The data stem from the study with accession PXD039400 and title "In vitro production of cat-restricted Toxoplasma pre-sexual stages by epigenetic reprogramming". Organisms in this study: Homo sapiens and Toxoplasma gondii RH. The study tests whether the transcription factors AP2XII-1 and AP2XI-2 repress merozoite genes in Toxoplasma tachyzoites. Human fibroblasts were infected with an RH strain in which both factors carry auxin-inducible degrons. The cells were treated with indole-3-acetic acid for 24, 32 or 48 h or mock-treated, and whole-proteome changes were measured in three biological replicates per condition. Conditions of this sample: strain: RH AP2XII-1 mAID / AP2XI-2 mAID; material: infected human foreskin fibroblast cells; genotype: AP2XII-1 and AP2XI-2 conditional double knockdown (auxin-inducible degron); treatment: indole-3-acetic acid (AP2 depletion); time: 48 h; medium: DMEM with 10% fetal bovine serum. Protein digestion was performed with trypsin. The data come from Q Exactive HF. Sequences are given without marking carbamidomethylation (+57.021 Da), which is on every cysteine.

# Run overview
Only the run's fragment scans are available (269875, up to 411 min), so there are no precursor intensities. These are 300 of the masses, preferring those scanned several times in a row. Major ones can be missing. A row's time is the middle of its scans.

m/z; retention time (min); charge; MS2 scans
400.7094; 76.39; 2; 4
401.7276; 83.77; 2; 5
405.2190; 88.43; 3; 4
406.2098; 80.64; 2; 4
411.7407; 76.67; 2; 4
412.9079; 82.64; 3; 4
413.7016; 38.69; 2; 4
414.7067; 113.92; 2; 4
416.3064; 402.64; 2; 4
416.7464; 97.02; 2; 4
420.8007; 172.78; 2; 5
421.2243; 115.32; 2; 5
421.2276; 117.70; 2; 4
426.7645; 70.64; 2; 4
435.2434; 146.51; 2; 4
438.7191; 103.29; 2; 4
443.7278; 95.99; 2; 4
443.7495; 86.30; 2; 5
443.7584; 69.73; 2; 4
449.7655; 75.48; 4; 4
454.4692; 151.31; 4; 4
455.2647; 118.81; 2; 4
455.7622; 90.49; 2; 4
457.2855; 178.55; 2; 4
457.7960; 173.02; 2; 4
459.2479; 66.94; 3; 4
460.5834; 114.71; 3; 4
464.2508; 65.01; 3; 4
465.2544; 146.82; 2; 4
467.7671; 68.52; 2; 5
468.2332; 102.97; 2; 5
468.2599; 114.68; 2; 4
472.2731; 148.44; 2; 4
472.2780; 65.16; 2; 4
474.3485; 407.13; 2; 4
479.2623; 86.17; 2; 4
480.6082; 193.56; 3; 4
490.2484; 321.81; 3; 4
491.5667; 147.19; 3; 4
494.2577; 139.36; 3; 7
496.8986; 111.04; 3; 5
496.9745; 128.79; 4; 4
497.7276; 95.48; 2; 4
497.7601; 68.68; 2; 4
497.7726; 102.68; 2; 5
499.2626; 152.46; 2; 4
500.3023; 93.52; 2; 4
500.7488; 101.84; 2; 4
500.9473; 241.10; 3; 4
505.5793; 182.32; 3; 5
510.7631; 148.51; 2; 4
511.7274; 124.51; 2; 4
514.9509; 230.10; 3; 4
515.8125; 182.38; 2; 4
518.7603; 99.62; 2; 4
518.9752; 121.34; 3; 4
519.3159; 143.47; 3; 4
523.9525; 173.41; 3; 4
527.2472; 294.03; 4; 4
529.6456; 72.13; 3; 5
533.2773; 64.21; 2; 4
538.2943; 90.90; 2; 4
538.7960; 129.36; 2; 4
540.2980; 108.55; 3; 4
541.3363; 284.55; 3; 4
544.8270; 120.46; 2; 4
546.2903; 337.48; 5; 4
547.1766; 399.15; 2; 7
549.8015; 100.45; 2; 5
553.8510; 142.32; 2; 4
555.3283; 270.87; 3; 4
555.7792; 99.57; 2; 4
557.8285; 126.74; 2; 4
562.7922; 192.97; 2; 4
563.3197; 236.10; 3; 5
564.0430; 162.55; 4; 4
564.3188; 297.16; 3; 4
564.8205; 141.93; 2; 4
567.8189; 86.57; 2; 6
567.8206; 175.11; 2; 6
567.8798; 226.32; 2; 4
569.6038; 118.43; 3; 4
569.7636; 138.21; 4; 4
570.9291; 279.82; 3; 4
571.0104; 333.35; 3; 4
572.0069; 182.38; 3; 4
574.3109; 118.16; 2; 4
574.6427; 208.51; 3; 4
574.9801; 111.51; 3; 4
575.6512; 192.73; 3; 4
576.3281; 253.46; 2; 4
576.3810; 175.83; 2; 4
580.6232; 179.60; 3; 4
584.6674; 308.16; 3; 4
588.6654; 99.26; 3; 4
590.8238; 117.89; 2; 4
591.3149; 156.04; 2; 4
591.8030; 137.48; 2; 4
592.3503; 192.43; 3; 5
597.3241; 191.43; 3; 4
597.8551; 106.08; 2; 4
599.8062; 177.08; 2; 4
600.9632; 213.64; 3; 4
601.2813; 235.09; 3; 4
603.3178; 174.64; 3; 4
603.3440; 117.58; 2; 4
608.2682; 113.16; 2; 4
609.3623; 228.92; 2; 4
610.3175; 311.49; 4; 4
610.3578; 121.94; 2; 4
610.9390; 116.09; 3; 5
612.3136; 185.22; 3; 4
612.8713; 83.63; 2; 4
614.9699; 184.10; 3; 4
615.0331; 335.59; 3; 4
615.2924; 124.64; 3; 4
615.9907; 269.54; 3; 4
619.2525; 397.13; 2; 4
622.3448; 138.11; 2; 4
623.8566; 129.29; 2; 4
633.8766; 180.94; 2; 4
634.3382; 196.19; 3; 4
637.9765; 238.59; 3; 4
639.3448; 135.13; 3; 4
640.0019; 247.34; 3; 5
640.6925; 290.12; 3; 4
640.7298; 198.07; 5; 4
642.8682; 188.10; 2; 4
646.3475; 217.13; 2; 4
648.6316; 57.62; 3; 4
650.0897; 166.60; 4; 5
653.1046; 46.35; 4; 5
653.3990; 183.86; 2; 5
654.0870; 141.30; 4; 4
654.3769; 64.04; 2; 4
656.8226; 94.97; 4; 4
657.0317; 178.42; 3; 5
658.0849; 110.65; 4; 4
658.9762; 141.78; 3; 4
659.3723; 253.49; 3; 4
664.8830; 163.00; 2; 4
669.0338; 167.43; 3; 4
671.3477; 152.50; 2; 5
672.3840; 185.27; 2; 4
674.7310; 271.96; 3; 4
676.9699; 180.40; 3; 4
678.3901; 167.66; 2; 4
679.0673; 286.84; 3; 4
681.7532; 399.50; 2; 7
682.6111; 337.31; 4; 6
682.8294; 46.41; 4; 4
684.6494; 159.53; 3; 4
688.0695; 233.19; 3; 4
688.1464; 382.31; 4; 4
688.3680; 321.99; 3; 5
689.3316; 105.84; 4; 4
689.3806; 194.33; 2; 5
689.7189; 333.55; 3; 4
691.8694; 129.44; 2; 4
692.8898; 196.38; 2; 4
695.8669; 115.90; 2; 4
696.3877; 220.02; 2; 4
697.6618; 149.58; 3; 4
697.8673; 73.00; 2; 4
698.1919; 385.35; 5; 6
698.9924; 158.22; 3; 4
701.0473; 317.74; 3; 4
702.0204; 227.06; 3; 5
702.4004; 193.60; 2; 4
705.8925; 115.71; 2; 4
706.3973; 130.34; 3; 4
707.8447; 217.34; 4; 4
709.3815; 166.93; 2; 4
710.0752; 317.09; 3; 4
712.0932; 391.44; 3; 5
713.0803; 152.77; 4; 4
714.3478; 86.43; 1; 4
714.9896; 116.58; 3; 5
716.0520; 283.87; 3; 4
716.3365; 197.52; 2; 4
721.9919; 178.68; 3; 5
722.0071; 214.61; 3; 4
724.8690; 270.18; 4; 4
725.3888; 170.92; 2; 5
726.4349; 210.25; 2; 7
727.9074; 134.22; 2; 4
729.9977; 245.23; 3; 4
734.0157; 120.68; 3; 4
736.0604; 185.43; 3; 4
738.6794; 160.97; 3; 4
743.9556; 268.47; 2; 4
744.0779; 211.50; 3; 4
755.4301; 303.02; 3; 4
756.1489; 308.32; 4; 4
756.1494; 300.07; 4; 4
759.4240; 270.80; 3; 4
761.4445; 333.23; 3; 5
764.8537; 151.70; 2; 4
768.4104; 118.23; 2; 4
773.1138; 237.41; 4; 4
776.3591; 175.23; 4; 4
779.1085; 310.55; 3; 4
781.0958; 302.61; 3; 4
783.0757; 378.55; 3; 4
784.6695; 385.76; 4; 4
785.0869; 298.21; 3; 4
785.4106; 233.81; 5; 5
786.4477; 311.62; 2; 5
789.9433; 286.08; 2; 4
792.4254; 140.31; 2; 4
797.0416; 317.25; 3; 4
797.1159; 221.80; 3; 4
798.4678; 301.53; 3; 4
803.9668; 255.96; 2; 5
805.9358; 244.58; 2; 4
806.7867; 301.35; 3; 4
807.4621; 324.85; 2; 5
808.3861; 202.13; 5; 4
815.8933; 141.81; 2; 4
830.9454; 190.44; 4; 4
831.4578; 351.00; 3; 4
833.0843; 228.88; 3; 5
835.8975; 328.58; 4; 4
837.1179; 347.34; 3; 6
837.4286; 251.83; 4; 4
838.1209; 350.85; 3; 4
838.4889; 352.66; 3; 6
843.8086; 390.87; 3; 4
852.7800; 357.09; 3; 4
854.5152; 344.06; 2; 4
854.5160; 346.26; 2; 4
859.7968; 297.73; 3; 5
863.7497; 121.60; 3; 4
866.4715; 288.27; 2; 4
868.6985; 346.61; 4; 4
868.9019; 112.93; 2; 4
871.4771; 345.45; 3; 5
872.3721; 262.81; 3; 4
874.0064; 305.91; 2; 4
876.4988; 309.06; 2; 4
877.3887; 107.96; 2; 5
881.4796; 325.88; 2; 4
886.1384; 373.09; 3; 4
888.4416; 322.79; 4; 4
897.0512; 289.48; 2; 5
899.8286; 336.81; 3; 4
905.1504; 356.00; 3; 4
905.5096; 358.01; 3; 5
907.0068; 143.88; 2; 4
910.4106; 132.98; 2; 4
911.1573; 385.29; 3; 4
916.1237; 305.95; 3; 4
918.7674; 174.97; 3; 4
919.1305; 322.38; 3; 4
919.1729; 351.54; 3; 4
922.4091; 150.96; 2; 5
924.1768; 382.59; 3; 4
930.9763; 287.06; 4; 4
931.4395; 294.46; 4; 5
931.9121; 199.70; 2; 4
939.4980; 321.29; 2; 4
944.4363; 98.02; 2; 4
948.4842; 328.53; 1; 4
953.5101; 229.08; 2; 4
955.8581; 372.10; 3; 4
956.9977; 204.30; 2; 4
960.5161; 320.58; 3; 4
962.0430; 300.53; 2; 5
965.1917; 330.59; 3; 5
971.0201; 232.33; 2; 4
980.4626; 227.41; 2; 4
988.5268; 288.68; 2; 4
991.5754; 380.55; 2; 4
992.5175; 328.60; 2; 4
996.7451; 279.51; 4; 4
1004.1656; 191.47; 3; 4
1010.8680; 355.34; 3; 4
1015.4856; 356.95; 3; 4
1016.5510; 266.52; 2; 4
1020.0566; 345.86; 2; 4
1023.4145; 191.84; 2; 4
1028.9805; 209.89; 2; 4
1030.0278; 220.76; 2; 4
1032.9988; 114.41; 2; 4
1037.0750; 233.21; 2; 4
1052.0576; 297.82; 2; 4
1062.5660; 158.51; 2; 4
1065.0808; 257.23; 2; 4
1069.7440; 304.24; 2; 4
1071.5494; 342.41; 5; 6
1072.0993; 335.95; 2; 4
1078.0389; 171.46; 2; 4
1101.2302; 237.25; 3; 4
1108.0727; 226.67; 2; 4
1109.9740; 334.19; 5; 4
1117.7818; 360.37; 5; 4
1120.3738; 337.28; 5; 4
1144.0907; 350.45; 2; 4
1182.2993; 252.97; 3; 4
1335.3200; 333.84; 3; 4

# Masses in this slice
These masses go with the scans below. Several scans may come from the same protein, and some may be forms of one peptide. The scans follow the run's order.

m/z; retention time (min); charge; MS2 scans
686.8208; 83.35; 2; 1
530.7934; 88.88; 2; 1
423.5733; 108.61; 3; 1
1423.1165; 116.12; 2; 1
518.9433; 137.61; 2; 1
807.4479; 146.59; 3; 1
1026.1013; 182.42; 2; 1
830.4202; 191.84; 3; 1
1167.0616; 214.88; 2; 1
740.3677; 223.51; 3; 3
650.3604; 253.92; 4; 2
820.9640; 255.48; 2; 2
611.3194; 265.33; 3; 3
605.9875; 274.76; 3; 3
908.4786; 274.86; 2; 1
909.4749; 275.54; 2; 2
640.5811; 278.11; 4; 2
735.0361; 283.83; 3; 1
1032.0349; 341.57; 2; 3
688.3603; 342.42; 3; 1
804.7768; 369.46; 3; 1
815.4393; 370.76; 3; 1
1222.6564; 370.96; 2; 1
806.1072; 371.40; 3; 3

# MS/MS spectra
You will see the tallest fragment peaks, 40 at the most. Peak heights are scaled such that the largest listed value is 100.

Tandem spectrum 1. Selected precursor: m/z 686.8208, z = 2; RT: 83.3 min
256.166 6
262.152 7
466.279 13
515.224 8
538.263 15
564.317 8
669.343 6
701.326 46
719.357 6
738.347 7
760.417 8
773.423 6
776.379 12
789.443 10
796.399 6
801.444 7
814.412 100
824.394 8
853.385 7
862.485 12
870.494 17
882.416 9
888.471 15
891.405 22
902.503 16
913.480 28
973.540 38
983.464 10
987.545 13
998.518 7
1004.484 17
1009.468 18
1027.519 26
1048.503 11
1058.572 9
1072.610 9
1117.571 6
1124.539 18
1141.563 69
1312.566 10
Rank 1: ACNNVLYFESR
Confidence: almost certain, 99%
Labelled peaks:
262.152  y2
538.263  y4
701.326  y5
796.399  y6-18
814.412  y6
913.480  y7
1027.519  y8
1124.539  y9-17
1141.563  y9

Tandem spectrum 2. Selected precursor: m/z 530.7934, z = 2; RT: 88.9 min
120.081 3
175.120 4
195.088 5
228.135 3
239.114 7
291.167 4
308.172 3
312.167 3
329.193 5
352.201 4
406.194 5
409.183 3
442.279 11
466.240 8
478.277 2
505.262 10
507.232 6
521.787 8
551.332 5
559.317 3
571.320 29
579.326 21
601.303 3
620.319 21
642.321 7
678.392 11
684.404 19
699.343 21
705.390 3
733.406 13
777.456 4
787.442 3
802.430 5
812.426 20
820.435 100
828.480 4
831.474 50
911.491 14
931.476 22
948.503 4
Rank 1: QTFIEIGPR
Confidence: almost certain, 99%
Labelled peaks:
120.081  immonium F
175.120  y1
312.167  y3-17
329.193  y3
442.279  y4
521.787  parent-18(2+)
571.320  y5
601.303  b5-18
684.404  y6
831.474  y7

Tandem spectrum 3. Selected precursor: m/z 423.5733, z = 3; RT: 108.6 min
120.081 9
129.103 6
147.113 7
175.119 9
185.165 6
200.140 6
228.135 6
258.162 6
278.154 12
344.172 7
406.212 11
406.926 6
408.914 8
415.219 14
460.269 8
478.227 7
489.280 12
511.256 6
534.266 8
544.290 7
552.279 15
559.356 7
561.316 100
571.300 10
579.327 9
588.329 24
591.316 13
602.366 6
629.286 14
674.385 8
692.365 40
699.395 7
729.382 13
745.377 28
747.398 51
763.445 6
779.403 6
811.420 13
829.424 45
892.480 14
Rank 1: VLNIHTLAEMK
Confidence: almost certain, 99%
Labelled peaks:
129.103  y1-18
147.113  y1
185.165  a2
278.154  y2
406.212  y7-18(2+)
415.219  y7(2+)
591.316  y5
692.365  y6
811.420  y7-18
829.424  y7

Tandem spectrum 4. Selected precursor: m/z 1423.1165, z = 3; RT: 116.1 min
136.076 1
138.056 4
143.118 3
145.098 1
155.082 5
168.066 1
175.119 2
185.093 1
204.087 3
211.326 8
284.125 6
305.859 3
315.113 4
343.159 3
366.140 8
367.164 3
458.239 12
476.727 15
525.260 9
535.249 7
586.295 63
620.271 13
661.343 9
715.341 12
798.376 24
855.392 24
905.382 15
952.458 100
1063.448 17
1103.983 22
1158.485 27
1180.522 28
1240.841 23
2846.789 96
Rank 1: no confident match

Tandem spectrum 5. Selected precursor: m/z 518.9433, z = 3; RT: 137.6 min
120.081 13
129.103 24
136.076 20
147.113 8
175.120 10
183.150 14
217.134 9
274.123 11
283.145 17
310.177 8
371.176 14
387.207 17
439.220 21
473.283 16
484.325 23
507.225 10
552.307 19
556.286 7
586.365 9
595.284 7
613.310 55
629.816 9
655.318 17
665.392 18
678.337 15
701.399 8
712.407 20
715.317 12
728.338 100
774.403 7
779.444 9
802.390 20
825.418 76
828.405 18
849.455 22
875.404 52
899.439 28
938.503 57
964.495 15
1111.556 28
Rank 1: AKPFFDHALAFYK
Confidence: almost certain, 99%
Labelled peaks:
120.081  immonium F
129.103  y1-18
136.076  immonium Y
147.113  y1
310.177  y2
507.225  internal PFFD
556.286  y9(2+)
629.816  y10(2+)
678.337  y11(2+)
712.407  y6
715.317  internal PFFDHA
825.418  b7-18
849.455  y7
964.495  y8
1111.556  y9

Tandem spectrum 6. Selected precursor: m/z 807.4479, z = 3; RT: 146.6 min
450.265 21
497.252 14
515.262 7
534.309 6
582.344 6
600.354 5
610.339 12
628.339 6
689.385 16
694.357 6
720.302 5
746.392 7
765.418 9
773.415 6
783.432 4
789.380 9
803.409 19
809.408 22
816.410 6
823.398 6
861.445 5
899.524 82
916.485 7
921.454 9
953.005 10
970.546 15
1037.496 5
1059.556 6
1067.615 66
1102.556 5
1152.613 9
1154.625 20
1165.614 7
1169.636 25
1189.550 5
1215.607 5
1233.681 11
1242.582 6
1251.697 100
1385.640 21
Rank 1: QKPAAVTSPFAAPSPAPLAQTIEK
Confidence: highly likely, 90%
Labelled peaks:
450.265  y8(2+)
534.309  y10(2+)
689.385  y6
765.418  b8-18
783.432  b8
899.524  y8
1067.615  y10
1152.613  b12-17
1169.636  b12
1233.681  y12-18
1251.697  y12

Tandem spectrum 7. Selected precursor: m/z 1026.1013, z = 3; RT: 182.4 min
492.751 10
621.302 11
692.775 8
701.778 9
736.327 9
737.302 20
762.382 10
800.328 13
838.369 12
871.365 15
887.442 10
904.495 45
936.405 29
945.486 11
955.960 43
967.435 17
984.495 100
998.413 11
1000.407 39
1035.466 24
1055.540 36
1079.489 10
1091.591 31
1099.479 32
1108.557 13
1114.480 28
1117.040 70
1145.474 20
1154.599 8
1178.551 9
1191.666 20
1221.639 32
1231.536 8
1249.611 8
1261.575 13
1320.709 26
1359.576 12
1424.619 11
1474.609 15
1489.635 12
Rank 1: no reliable match
Some peaks fit a peptide that may have been co-isolated: EGGRPAADEDM(ox)QEALEEMVEADEM(ox)YAR (3+), giving y6 800.328, y7 871.365, b10 998.413, y8 1000.407, y9 1099.479

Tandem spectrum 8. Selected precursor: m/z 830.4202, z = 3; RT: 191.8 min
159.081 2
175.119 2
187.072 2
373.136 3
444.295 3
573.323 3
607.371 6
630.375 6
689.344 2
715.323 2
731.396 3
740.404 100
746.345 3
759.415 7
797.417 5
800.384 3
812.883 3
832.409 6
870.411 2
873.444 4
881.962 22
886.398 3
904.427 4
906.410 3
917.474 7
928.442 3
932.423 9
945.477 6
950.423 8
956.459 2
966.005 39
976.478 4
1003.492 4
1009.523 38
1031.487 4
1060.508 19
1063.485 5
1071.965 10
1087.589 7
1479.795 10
Rank 1: DAEGVSPAPADPYLLAEADYLRR
Confidence: highly likely, 90%
Labelled peaks:
175.119  y1
187.072  b2
373.136  b4
607.371  y4
731.396  y12-18(2+)
740.404  y12(2+)
873.444  y15-17(2+)
881.962  y15(2+)
917.474  y16(2+)
966.005  y17(2+)
976.478  y8-17
1009.523  y18(2+)
1479.795  y12

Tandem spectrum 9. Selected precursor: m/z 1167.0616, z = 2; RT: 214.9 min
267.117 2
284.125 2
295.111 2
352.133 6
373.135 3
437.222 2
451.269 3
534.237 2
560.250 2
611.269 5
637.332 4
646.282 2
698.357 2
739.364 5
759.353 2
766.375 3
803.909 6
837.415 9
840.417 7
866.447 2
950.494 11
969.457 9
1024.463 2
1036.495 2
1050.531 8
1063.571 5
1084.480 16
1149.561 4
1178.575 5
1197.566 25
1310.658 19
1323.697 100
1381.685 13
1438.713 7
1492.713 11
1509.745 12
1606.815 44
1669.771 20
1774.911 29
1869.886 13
Rank 1: DAEGVSPAPADPYLLAEADYLR
Confidence: highly likely, 90%
Labelled peaks:
284.125  internal PAD
373.135  b4
451.269  y3
637.332  y5
766.375  y6
803.909  y14(2+)
837.415  y7
950.494  y8
1063.571  y9
1323.697  y11
1438.713  y12
1492.713  y13-17
1509.745  y13
1606.815  y14
1774.911  y16

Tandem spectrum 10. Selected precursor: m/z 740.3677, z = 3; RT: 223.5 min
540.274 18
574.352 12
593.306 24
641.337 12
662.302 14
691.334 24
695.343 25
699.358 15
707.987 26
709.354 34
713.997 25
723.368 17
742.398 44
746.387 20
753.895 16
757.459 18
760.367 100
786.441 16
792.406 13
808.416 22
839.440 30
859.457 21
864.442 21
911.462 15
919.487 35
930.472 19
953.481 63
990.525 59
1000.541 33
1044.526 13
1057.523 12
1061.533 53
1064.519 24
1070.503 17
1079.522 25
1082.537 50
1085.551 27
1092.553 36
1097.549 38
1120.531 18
Rank 1: LHIEESPLAM(ox)ENVFGDFVR
Confidence: highly likely, 90%
Labelled peaks:
593.306  y5
691.334  b6-18
709.354  b6
839.440  y7
919.487  b8
953.481  y8
990.525  b9
1064.519  y9-18
1082.537  y9

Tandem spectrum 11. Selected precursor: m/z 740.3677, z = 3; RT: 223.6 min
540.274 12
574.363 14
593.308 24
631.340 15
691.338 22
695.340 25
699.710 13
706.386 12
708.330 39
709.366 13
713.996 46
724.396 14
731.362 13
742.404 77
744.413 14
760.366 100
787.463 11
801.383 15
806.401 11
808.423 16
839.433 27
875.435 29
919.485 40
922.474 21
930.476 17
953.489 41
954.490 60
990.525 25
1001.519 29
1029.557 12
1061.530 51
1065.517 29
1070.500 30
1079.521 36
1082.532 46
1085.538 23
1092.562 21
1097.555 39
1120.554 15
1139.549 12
The same precursor as scan 10 and at about the same time. Recurring here: that scan's b8, b9, y5, y7, y8 and y9.
Rank 1: LHIEESPLAM(ox)ENVFGDFVR
Confidence: highly likely, 90%
Labelled peaks:
593.308  y5
691.338  b6-18
731.362  b13-18(2+)
806.401  b7
839.433  y7
919.485  b8
953.489  y8
990.525  b9
1065.517  y9-17
1082.532  y9

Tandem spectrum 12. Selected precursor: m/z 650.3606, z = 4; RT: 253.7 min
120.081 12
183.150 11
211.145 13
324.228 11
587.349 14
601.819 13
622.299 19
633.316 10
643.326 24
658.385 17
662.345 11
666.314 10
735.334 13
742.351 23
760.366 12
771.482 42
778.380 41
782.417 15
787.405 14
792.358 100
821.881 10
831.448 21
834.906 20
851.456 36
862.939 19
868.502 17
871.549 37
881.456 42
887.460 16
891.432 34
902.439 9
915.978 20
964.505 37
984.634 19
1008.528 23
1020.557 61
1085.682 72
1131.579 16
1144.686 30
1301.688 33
Rank 1: PLLLFSPEFGSEHGPAQPHLALIK
Confidence: highly likely, 90%
Labelled peaks:
120.081  immonium F
183.150  a2
211.145  b2
324.228  b3
851.456  y16(2+)
915.978  y17(2+)
964.505  y18(2+)
1144.686  y11

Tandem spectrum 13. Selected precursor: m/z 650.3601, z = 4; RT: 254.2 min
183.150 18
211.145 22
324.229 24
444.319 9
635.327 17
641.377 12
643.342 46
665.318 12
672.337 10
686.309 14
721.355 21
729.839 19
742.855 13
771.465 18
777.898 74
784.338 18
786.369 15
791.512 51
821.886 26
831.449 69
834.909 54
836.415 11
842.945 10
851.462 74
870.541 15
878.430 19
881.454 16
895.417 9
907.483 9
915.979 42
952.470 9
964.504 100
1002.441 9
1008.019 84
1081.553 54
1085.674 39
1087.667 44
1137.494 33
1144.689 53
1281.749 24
Same precursor as scan 12. The peaks in common include that scan's b2, b3, y11, y16(2+), y17(2+) and y18(2+).
Rank 1: PLLLFSPEFGSEHGPAQPHLALIK
Confidence: almost certain, 99%
Labelled peaks:
183.150  a2
211.145  b2
324.229  b3
444.319  y4
641.377  y12(2+)
643.342  y18(3+)
672.337  y19(3+)
791.512  y7
842.945  y16-17(2+)
851.462  y16(2+)
907.483  y17-17(2+)
915.979  y17(2+)
964.504  y18(2+)
1008.019  y19(2+)
1081.553  y20(2+)
1087.667  y10
1144.689  y11
1281.749  y12

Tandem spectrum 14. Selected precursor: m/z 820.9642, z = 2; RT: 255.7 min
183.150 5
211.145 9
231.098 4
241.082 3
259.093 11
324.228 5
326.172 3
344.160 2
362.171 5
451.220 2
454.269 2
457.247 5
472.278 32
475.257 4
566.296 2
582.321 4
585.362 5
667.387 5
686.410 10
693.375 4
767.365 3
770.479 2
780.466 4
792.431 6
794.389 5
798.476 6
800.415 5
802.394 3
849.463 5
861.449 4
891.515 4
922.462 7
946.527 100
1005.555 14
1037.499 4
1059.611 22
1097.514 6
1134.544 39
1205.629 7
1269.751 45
Rank 1: EEIPLLPYTLPLDK
Confidence: almost certain, 99%
Labelled peaks:
183.150  internal IP-28
211.145  internal IP
231.098  a2
241.082  b2-18
259.093  b2
324.228  internal IPL
326.172  internal PLD
344.160  internal PYT-18
362.171  internal PYT
451.220  b4-18
454.269  y4-18
472.278  y4
475.257  internal LPYT
582.321  b5
585.362  y5
686.410  y6
946.527  y8
1059.611  y9
1269.751  y11
Probably co-isolated: RLFEFVVNPNLPDQLDEVYR (3+), giving y4 566.296, b5 693.375, b7 891.515, y7 922.462, b8 1005.555, y8 1037.499, y9 1134.544

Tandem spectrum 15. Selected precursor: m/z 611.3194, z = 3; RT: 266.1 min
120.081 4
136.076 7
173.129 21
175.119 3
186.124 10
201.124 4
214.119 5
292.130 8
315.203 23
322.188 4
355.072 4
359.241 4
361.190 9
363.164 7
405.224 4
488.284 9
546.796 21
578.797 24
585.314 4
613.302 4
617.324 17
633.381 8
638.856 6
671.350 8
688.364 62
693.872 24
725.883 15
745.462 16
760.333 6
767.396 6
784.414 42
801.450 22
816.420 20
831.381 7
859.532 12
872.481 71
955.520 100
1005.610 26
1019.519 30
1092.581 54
Rank 1: SLYQALHM(ox)ALAEELAR
Confidence: almost certain, 99%
Labelled peaks:
136.076  immonium Y
173.129  a2
175.119  y1
201.124  b2
292.130  internal YQ
322.188  internal ALH
359.241  y3
488.284  y4
546.796  y10-64(2+)
578.797  y10(2+)
617.324  y5
688.364  y6
725.883  y13-18(2+)
784.414  y7-17
801.450  y7
816.420  y14(2+)
872.481  y8
955.520  y9-64
1019.519  y9
1092.581  y10-64
Probably co-isolated: NVFLLGFIPAK (2+), giving b2 214.119, y3 315.203, b3 361.190, y7 745.462, y9 1005.610

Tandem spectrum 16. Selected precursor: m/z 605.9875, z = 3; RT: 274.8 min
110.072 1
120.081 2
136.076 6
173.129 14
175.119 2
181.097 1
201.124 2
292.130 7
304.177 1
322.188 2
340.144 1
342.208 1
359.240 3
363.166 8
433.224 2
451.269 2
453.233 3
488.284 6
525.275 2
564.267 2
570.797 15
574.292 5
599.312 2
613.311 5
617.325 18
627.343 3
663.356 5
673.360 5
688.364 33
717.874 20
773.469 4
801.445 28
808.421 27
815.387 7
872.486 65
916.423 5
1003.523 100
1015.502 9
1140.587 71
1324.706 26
Against scan 15, the neutral mass is about 16.00 Da lighter. Recurring here: scan 15's b2, y1, y3, y4, y5, y6, y7 and y8. Shifted by that mass, divided by the ion's charge: scan 15's y9 to 1003.523, y10(2+) to 570.797, y14(2+) to 808.421.
Rank 1: SLYQALHMALAEELAR
Confidence: almost certain, 99%
Labelled peaks:
110.072  immonium H
136.076  immonium Y
173.129  a2
175.119  y1
201.124  b2
292.130  internal YQ
322.188  internal ALH
340.144  internal HMA
359.240  y3
363.166  internal YQA
488.284  y4
570.797  y10(2+)
599.312  y5-18
617.325  y5
627.343  y11(2+)
688.364  y6
717.874  y13-18(2+)
801.445  y7
808.421  y14(2+)
872.486  y8
1003.523  y9
1015.502  b9
1140.587  y10
1324.706  y12

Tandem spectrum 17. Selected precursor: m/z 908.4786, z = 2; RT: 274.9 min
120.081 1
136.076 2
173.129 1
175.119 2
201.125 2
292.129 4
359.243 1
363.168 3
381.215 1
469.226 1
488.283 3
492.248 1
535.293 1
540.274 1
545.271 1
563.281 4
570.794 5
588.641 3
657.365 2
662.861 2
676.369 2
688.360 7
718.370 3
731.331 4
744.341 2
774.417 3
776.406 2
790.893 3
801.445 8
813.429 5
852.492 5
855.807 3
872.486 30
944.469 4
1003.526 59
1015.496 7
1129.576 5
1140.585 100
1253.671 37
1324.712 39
Same neutral mass as scan 16, in a different charge state and at about the same time. Recurring here: scan 16's y4, y6, y7, y8, y9, y10, y10(2+) and y12.
Rank 1: SLYQALHMALAEELAR
Confidence: almost certain, 99%
Labelled peaks:
136.076  immonium Y
173.129  a2
175.119  y1
201.125  b2
292.129  internal YQ
359.243  y3
363.168  internal YQA
488.283  y4
492.248  b4
535.293  a5
545.271  b5-18
563.281  b5
570.794  y10(2+)
662.861  y12(2+)
676.369  b6
688.360  y6
718.370  y13-17(2+)
801.445  y7
813.429  b7
872.486  y8
944.469  b8
1003.526  y9
1015.496  b9
1140.585  y10
1253.671  y11
1324.712  y12

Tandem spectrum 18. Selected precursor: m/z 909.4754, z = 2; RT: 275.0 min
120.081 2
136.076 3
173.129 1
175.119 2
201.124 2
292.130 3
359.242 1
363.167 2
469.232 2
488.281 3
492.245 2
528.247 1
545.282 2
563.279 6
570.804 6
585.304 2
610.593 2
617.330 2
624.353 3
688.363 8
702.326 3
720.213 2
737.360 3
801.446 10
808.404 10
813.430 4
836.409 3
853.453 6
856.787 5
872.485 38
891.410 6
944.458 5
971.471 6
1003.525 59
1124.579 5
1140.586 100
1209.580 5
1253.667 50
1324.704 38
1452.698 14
Rank 1: SLYQALHMALAEELAR selected as M+2
Confidence: almost certain, 99%
Labelled peaks:
136.076  immonium Y
173.129  a2
175.119  y1
201.124  b2
292.130  internal YQ
359.242  y3
363.167  internal YQA
488.281  y4
492.245  b4
563.279  b5
570.804  y10(2+)
617.330  y5
688.363  y6
801.446  y7
813.430  b7
872.485  y8
944.458  b8
1003.525  y9
1140.586  y10
1253.667  y11
1324.704  y12

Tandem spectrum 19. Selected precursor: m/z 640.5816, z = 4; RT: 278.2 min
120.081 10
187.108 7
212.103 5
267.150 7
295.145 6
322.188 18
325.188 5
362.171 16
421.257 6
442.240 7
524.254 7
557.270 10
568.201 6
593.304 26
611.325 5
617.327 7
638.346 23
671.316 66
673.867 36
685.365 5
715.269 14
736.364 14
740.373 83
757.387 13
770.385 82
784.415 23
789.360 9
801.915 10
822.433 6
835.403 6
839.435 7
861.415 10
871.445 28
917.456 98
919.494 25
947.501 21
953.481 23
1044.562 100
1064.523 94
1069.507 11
Compared with scan 10, this peptide measures about 340.22 Da heavier. Shared peaks include scan 10's y5, y7 and y8.
Rank 1: LDKLHIEESPLAMENVFGDFVR
Confidence: highly likely, 90%
Labelled peaks:
120.081  immonium F
362.171  y6-17(2+)
421.257  y3
593.304  y5
638.346  b11(2+)
673.867  b12(2+)
740.373  y6
839.435  y7
953.481  y8
1064.523  y9-18

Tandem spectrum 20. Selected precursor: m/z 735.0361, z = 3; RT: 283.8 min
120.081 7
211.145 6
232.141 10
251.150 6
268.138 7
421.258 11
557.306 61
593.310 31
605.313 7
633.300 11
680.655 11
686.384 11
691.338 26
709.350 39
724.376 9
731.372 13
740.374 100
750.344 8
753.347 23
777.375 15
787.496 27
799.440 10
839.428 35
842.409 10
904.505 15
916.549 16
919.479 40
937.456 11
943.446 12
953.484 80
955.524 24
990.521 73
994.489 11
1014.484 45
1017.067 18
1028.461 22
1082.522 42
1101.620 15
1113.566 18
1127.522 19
Against scan 10, this peptide measures about 15.99 Da lighter. Recurring here: scan 10's b6, b8, b9, y5, y7, y8 and y9.
Rank 1: LHIEESPLAMENVFGDFVR
Confidence: almost certain, 99%
Labelled peaks:
120.081  immonium F
211.145  internal PL
251.150  b2
421.258  y3
593.310  y5
691.338  b6-18
709.350  b6
740.374  y6
839.428  y7
919.479  b8
953.484  y8
990.521  b9
1082.522  y9

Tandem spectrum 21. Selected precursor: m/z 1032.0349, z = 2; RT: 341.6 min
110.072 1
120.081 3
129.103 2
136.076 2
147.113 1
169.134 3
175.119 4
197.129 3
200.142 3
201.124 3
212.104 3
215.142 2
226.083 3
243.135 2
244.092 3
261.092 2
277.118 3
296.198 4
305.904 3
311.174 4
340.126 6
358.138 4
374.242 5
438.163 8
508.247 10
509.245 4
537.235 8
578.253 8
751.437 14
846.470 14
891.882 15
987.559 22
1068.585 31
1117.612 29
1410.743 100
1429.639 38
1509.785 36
Rank 1: ENNPVVFFEHVLTYNIK
Confidence: almost certain, 99%
Labelled peaks:
110.072  immonium H
120.081  immonium F
129.103  y1-18
136.076  immonium Y
147.113  y1
169.134  internal PV-28
197.129  internal PV
212.104  internal NP
226.083  b2-18
244.092  b2
277.118  internal FE
296.198  internal PVV
311.174  internal NPV
340.126  b3-18
358.138  b3
374.242  y3
438.163  b4-17
537.235  b5-17
751.437  y6
987.559  y8
1410.743  y11
1509.785  y12

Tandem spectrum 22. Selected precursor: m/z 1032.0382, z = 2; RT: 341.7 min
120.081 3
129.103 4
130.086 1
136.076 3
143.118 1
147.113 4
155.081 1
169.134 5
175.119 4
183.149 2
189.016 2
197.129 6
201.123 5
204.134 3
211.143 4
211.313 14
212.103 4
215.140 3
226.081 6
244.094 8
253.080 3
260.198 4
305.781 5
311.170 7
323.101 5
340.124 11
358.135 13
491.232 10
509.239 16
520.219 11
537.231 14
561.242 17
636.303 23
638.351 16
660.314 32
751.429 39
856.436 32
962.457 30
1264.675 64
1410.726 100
The same precursor as scan 21 and at about the same time. The peaks in common include that scan's b2, b3, y1, y6 and y11.
Rank 1: ENNPVVFFEHVLTYNIK
Confidence: highly likely, 90%
Labelled peaks:
120.081  immonium F
129.103  y1-18
130.086  y1-17
136.076  immonium Y
147.113  y1
169.134  internal PV-28
197.129  internal PV
212.103  internal NP
215.140  internal LT
226.081  b2-18
244.094  b2
260.198  y2
311.170  internal NPV
340.124  b3-18
358.135  b3
537.231  b5-17
561.242  internal FFEH
636.303  b6-17
638.351  y5
751.429  y6
1410.726  y11

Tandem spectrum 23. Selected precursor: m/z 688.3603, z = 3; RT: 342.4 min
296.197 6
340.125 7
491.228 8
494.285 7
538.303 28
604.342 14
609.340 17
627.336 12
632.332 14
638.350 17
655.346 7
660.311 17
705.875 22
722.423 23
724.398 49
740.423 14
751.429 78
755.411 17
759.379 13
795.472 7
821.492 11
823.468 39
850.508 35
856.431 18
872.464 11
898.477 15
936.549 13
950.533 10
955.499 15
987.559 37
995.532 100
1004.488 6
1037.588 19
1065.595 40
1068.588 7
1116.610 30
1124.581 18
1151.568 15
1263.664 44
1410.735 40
The same neutral mass as scan 22, in a different charge state. Shared peaks include scan 22's y5, y6 and y11.
Rank 1: ENNPVVFFEHVLTYNIK
Confidence: almost certain, 99%
Labelled peaks:
296.197  internal PVV
340.125  b3-18
494.285  y8(2+)
632.332  y10(2+)
638.350  y5
705.875  y11(2+)
751.429  y6
755.411  y12(2+)
850.508  y7
987.559  y8
1116.610  y9
1263.664  y10
1410.735  y11
Probably co-isolated: ILLAEEAIQQEVIAPFFK (3+), giving y4 538.303, y5 609.340, y6 722.423, b7 740.423, y7 821.492, y8 950.533

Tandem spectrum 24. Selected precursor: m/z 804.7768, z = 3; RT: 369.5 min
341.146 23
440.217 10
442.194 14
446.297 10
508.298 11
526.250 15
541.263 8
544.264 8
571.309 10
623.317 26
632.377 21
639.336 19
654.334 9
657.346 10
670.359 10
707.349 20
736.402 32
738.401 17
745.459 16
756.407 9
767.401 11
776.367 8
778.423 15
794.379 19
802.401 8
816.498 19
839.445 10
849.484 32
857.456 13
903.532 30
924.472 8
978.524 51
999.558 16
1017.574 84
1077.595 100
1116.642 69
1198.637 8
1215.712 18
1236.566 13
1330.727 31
Rank 1: LEEATIVTPQDVVNSALWLVSK
Confidence: almost certain, 99%
Labelled peaks:
341.146  internal PQD
440.217  internal PQDV
442.194  internal TPQD
446.297  y4
526.250  b5-18
544.264  b5
632.377  y5
639.336  b6-18
657.346  b6
738.401  b7-18
745.459  y6
756.407  b7
778.423  y14(2+)
816.498  y7
839.445  b8-18
857.456  b8
903.532  y8
999.558  y9-18
1017.574  y9
1116.642  y10
1215.712  y11
1330.727  y12

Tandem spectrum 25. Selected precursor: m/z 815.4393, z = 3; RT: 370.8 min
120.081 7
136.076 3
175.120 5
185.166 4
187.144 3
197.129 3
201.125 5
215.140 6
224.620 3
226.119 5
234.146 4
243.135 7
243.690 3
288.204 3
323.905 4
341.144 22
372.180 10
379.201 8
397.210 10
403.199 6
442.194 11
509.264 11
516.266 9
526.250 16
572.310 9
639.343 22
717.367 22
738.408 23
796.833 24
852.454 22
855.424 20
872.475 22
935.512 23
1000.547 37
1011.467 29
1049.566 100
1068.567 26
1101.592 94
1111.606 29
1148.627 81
Rank 1: LEEATIVTPQDVVNSALW(diox)LVSK
Confidence: less likely, 35%
Competing matches: another sequence or form - more likely than not, 65%
Labelled peaks:
201.125  internal VT
215.140  a2
226.119  internal PQ
234.146  y2
243.135  b2
341.144  internal PQD
372.180  b3
403.199  internal ALW(diox)
442.194  internal TPQD
526.250  b5-18
639.343  b6-18
738.408  b7-18
1049.566  y9
1101.592  y20(2+)
1148.627  y10

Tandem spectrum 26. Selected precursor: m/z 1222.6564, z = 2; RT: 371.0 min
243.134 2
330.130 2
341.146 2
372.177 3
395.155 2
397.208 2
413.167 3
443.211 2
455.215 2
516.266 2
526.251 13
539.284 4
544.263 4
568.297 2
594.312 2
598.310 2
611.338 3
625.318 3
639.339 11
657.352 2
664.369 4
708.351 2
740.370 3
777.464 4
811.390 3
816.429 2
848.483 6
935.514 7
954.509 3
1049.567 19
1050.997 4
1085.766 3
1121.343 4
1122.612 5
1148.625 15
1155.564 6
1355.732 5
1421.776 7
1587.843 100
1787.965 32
Relative to scan 24, this peptide measures about 31.99 Da heavier. Shared peaks include scan 24's b5 and b6. Moved by the same mass: scan 24's y5 to 664.369, y6 to 777.464, y7 to 848.483, y8 to 935.514, y9 to 1049.567.
Rank 1: LEEATIVTPQDVVNSALW(diox)LVSK
Confidence: highly likely, 85%
Competing matches: another sequence or form - less likely, 15%
Labelled peaks:
243.134  b2
330.130  internal EEA
341.146  internal PQD
372.177  b3
443.211  b4
516.266  a5
526.251  b5-18
539.284  internal PQDVV
544.263  b5
639.339  b6-18
657.352  b6
664.369  y5
777.464  y6
848.483  y7
935.514  y8
954.509  b9
1049.567  y9
1148.625  y10
1587.843  y14
1787.965  y16

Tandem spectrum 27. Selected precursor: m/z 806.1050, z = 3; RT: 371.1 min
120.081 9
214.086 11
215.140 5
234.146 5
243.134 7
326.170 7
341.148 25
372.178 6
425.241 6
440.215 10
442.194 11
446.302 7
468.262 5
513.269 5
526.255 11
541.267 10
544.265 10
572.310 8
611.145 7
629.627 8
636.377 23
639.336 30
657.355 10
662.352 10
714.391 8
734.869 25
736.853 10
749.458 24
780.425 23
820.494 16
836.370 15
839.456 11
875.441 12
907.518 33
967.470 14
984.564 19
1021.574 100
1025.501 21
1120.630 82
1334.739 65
Relative to scan 24, this peptide measures about 3.98 Da heavier. Shared peaks include scan 24's b5, b6 and y4. Moved by the same mass: scan 24's y5 to 636.377, y6 to 749.458, y7 to 820.494, y8 to 907.518, y9 to 1021.574.
Rank 1: LEEATIVTPQDVVNSALW(kyn)LVSK
Confidence: highly likely, 90%
Labelled peaks:
215.140  a2
234.146  y2
243.134  b2
341.148  internal PQD
372.178  b3
440.215  internal PQDV
442.194  internal TPQD
446.302  y4
526.255  b5-18
544.265  b5
636.377  y5
639.336  b6-18
657.355  b6
749.458  y6
780.425  y14(2+)
820.494  y7
839.456  b8-18
907.518  y8
1021.574  y9
1120.630  y10
1334.739  y12

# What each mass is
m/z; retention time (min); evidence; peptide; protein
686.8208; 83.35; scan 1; ACNNVLYFESR; Brix domain-containing protein (A0A7J6KF88)
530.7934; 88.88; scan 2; QTFIEIGPR; Brix domain-containing protein (A0A7J6KF88)
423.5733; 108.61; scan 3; VLNIHTLAEMK; Brix domain-containing protein (A0A7J6KF88)
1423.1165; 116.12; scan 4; unlabelled; -
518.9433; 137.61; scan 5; AKPFFDHALAFYK; Brix domain-containing protein (A0A7J6KF88)
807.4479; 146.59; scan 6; QKPAAVTSPFAAPSPAPLAQTIEK; Brix domain-containing protein (A0A7J6KF88)
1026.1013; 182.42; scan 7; unlabelled; -
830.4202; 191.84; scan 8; DAEGVSPAPADPYLLAEADYLRR; Brix domain-containing protein (A0A7J6KF88)
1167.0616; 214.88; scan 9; DAEGVSPAPADPYLLAEADYLR; Brix domain-containing protein (A0A7J6KF88)
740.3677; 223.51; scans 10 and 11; LHIEESPLAM(ox)ENVFGDFVR; Brix domain-containing protein (A0A7J6KF88)
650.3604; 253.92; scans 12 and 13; PLLLFSPEFGSEHGPAQPHLALIK; Brix domain-containing protein (A0A7J6KF88)
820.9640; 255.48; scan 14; EEIPLLPYTLPLDK; Pyruvate dehydrogenase E1 beta subunit,putative (B9Q6G0)
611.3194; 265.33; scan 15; SLYQALHM(ox)ALAEELAR; Pyruvate dehydrogenase E1 beta subunit,putative (B9Q6G0)
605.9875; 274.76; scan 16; SLYQALHMALAEELAR; Pyruvate dehydrogenase E1 beta subunit,putative (B9Q6G0)
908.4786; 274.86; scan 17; SLYQALHMALAEELAR; Pyruvate dehydrogenase E1 beta subunit,putative (B9Q6G0)
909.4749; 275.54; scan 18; SLYQALHMALAEELAR selected as M+2; Pyruvate dehydrogenase E1 beta subunit,putative (B9Q6G0)
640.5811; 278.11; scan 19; LDKLHIEESPLAMENVFGDFVR; Brix domain-containing protein (A0A7J6KF88)
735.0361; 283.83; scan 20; LHIEESPLAMENVFGDFVR; Brix domain-containing protein (A0A7J6KF88)
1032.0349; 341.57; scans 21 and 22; ENNPVVFFEHVLTYNIK; Pyruvate dehydrogenase E1 beta subunit,putative (B9Q6G0)
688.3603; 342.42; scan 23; ENNPVVFFEHVLTYNIK; Pyruvate dehydrogenase E1 beta subunit,putative (B9Q6G0)
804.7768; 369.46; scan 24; LEEATIVTPQDVVNSALWLVSK; Pyruvate dehydrogenase E1 beta subunit,putative (B9Q6G0)
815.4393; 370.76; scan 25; LEEATIVTPQDVVNSALW(diox)LVSK (only a guess); Pyruvate dehydrogenase E1 beta subunit,putative (B9Q6G0), if the peptide is right
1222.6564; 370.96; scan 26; LEEATIVTPQDVVNSALW(diox)LVSK; Pyruvate dehydrogenase E1 beta subunit,putative (B9Q6G0)
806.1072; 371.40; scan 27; LEEATIVTPQDVVNSALW(kyn)LVSK; Pyruvate dehydrogenase E1 beta subunit,putative (B9Q6G0)

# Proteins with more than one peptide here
- Scans 1, 2, 3, 5, 6, 8, 9, 10, 11, 12, 13, 19 and 20: 10 peptides of Brix domain-containing protein (TGRH88_001000, A0A7J6KF88, Toxoplasma gondii). These scans cover residues 63-86, 193-215, 274-284, 305-315, 326-349, 365-377, 407-415 and 471-492 of its 508 residues.
- Scans 14, 15, 16, 17, 18, 21, 22, 23, 24, 26 and 27: 4 peptides of Pyruvate dehydrogenase E1 beta subunit,putative (BN1205_019750, B9Q6G0, Toxoplasma gondii). These scans cover residues 142-157, 301-331 and 441-462 of its 470 residues. Scan 25 may belong here too.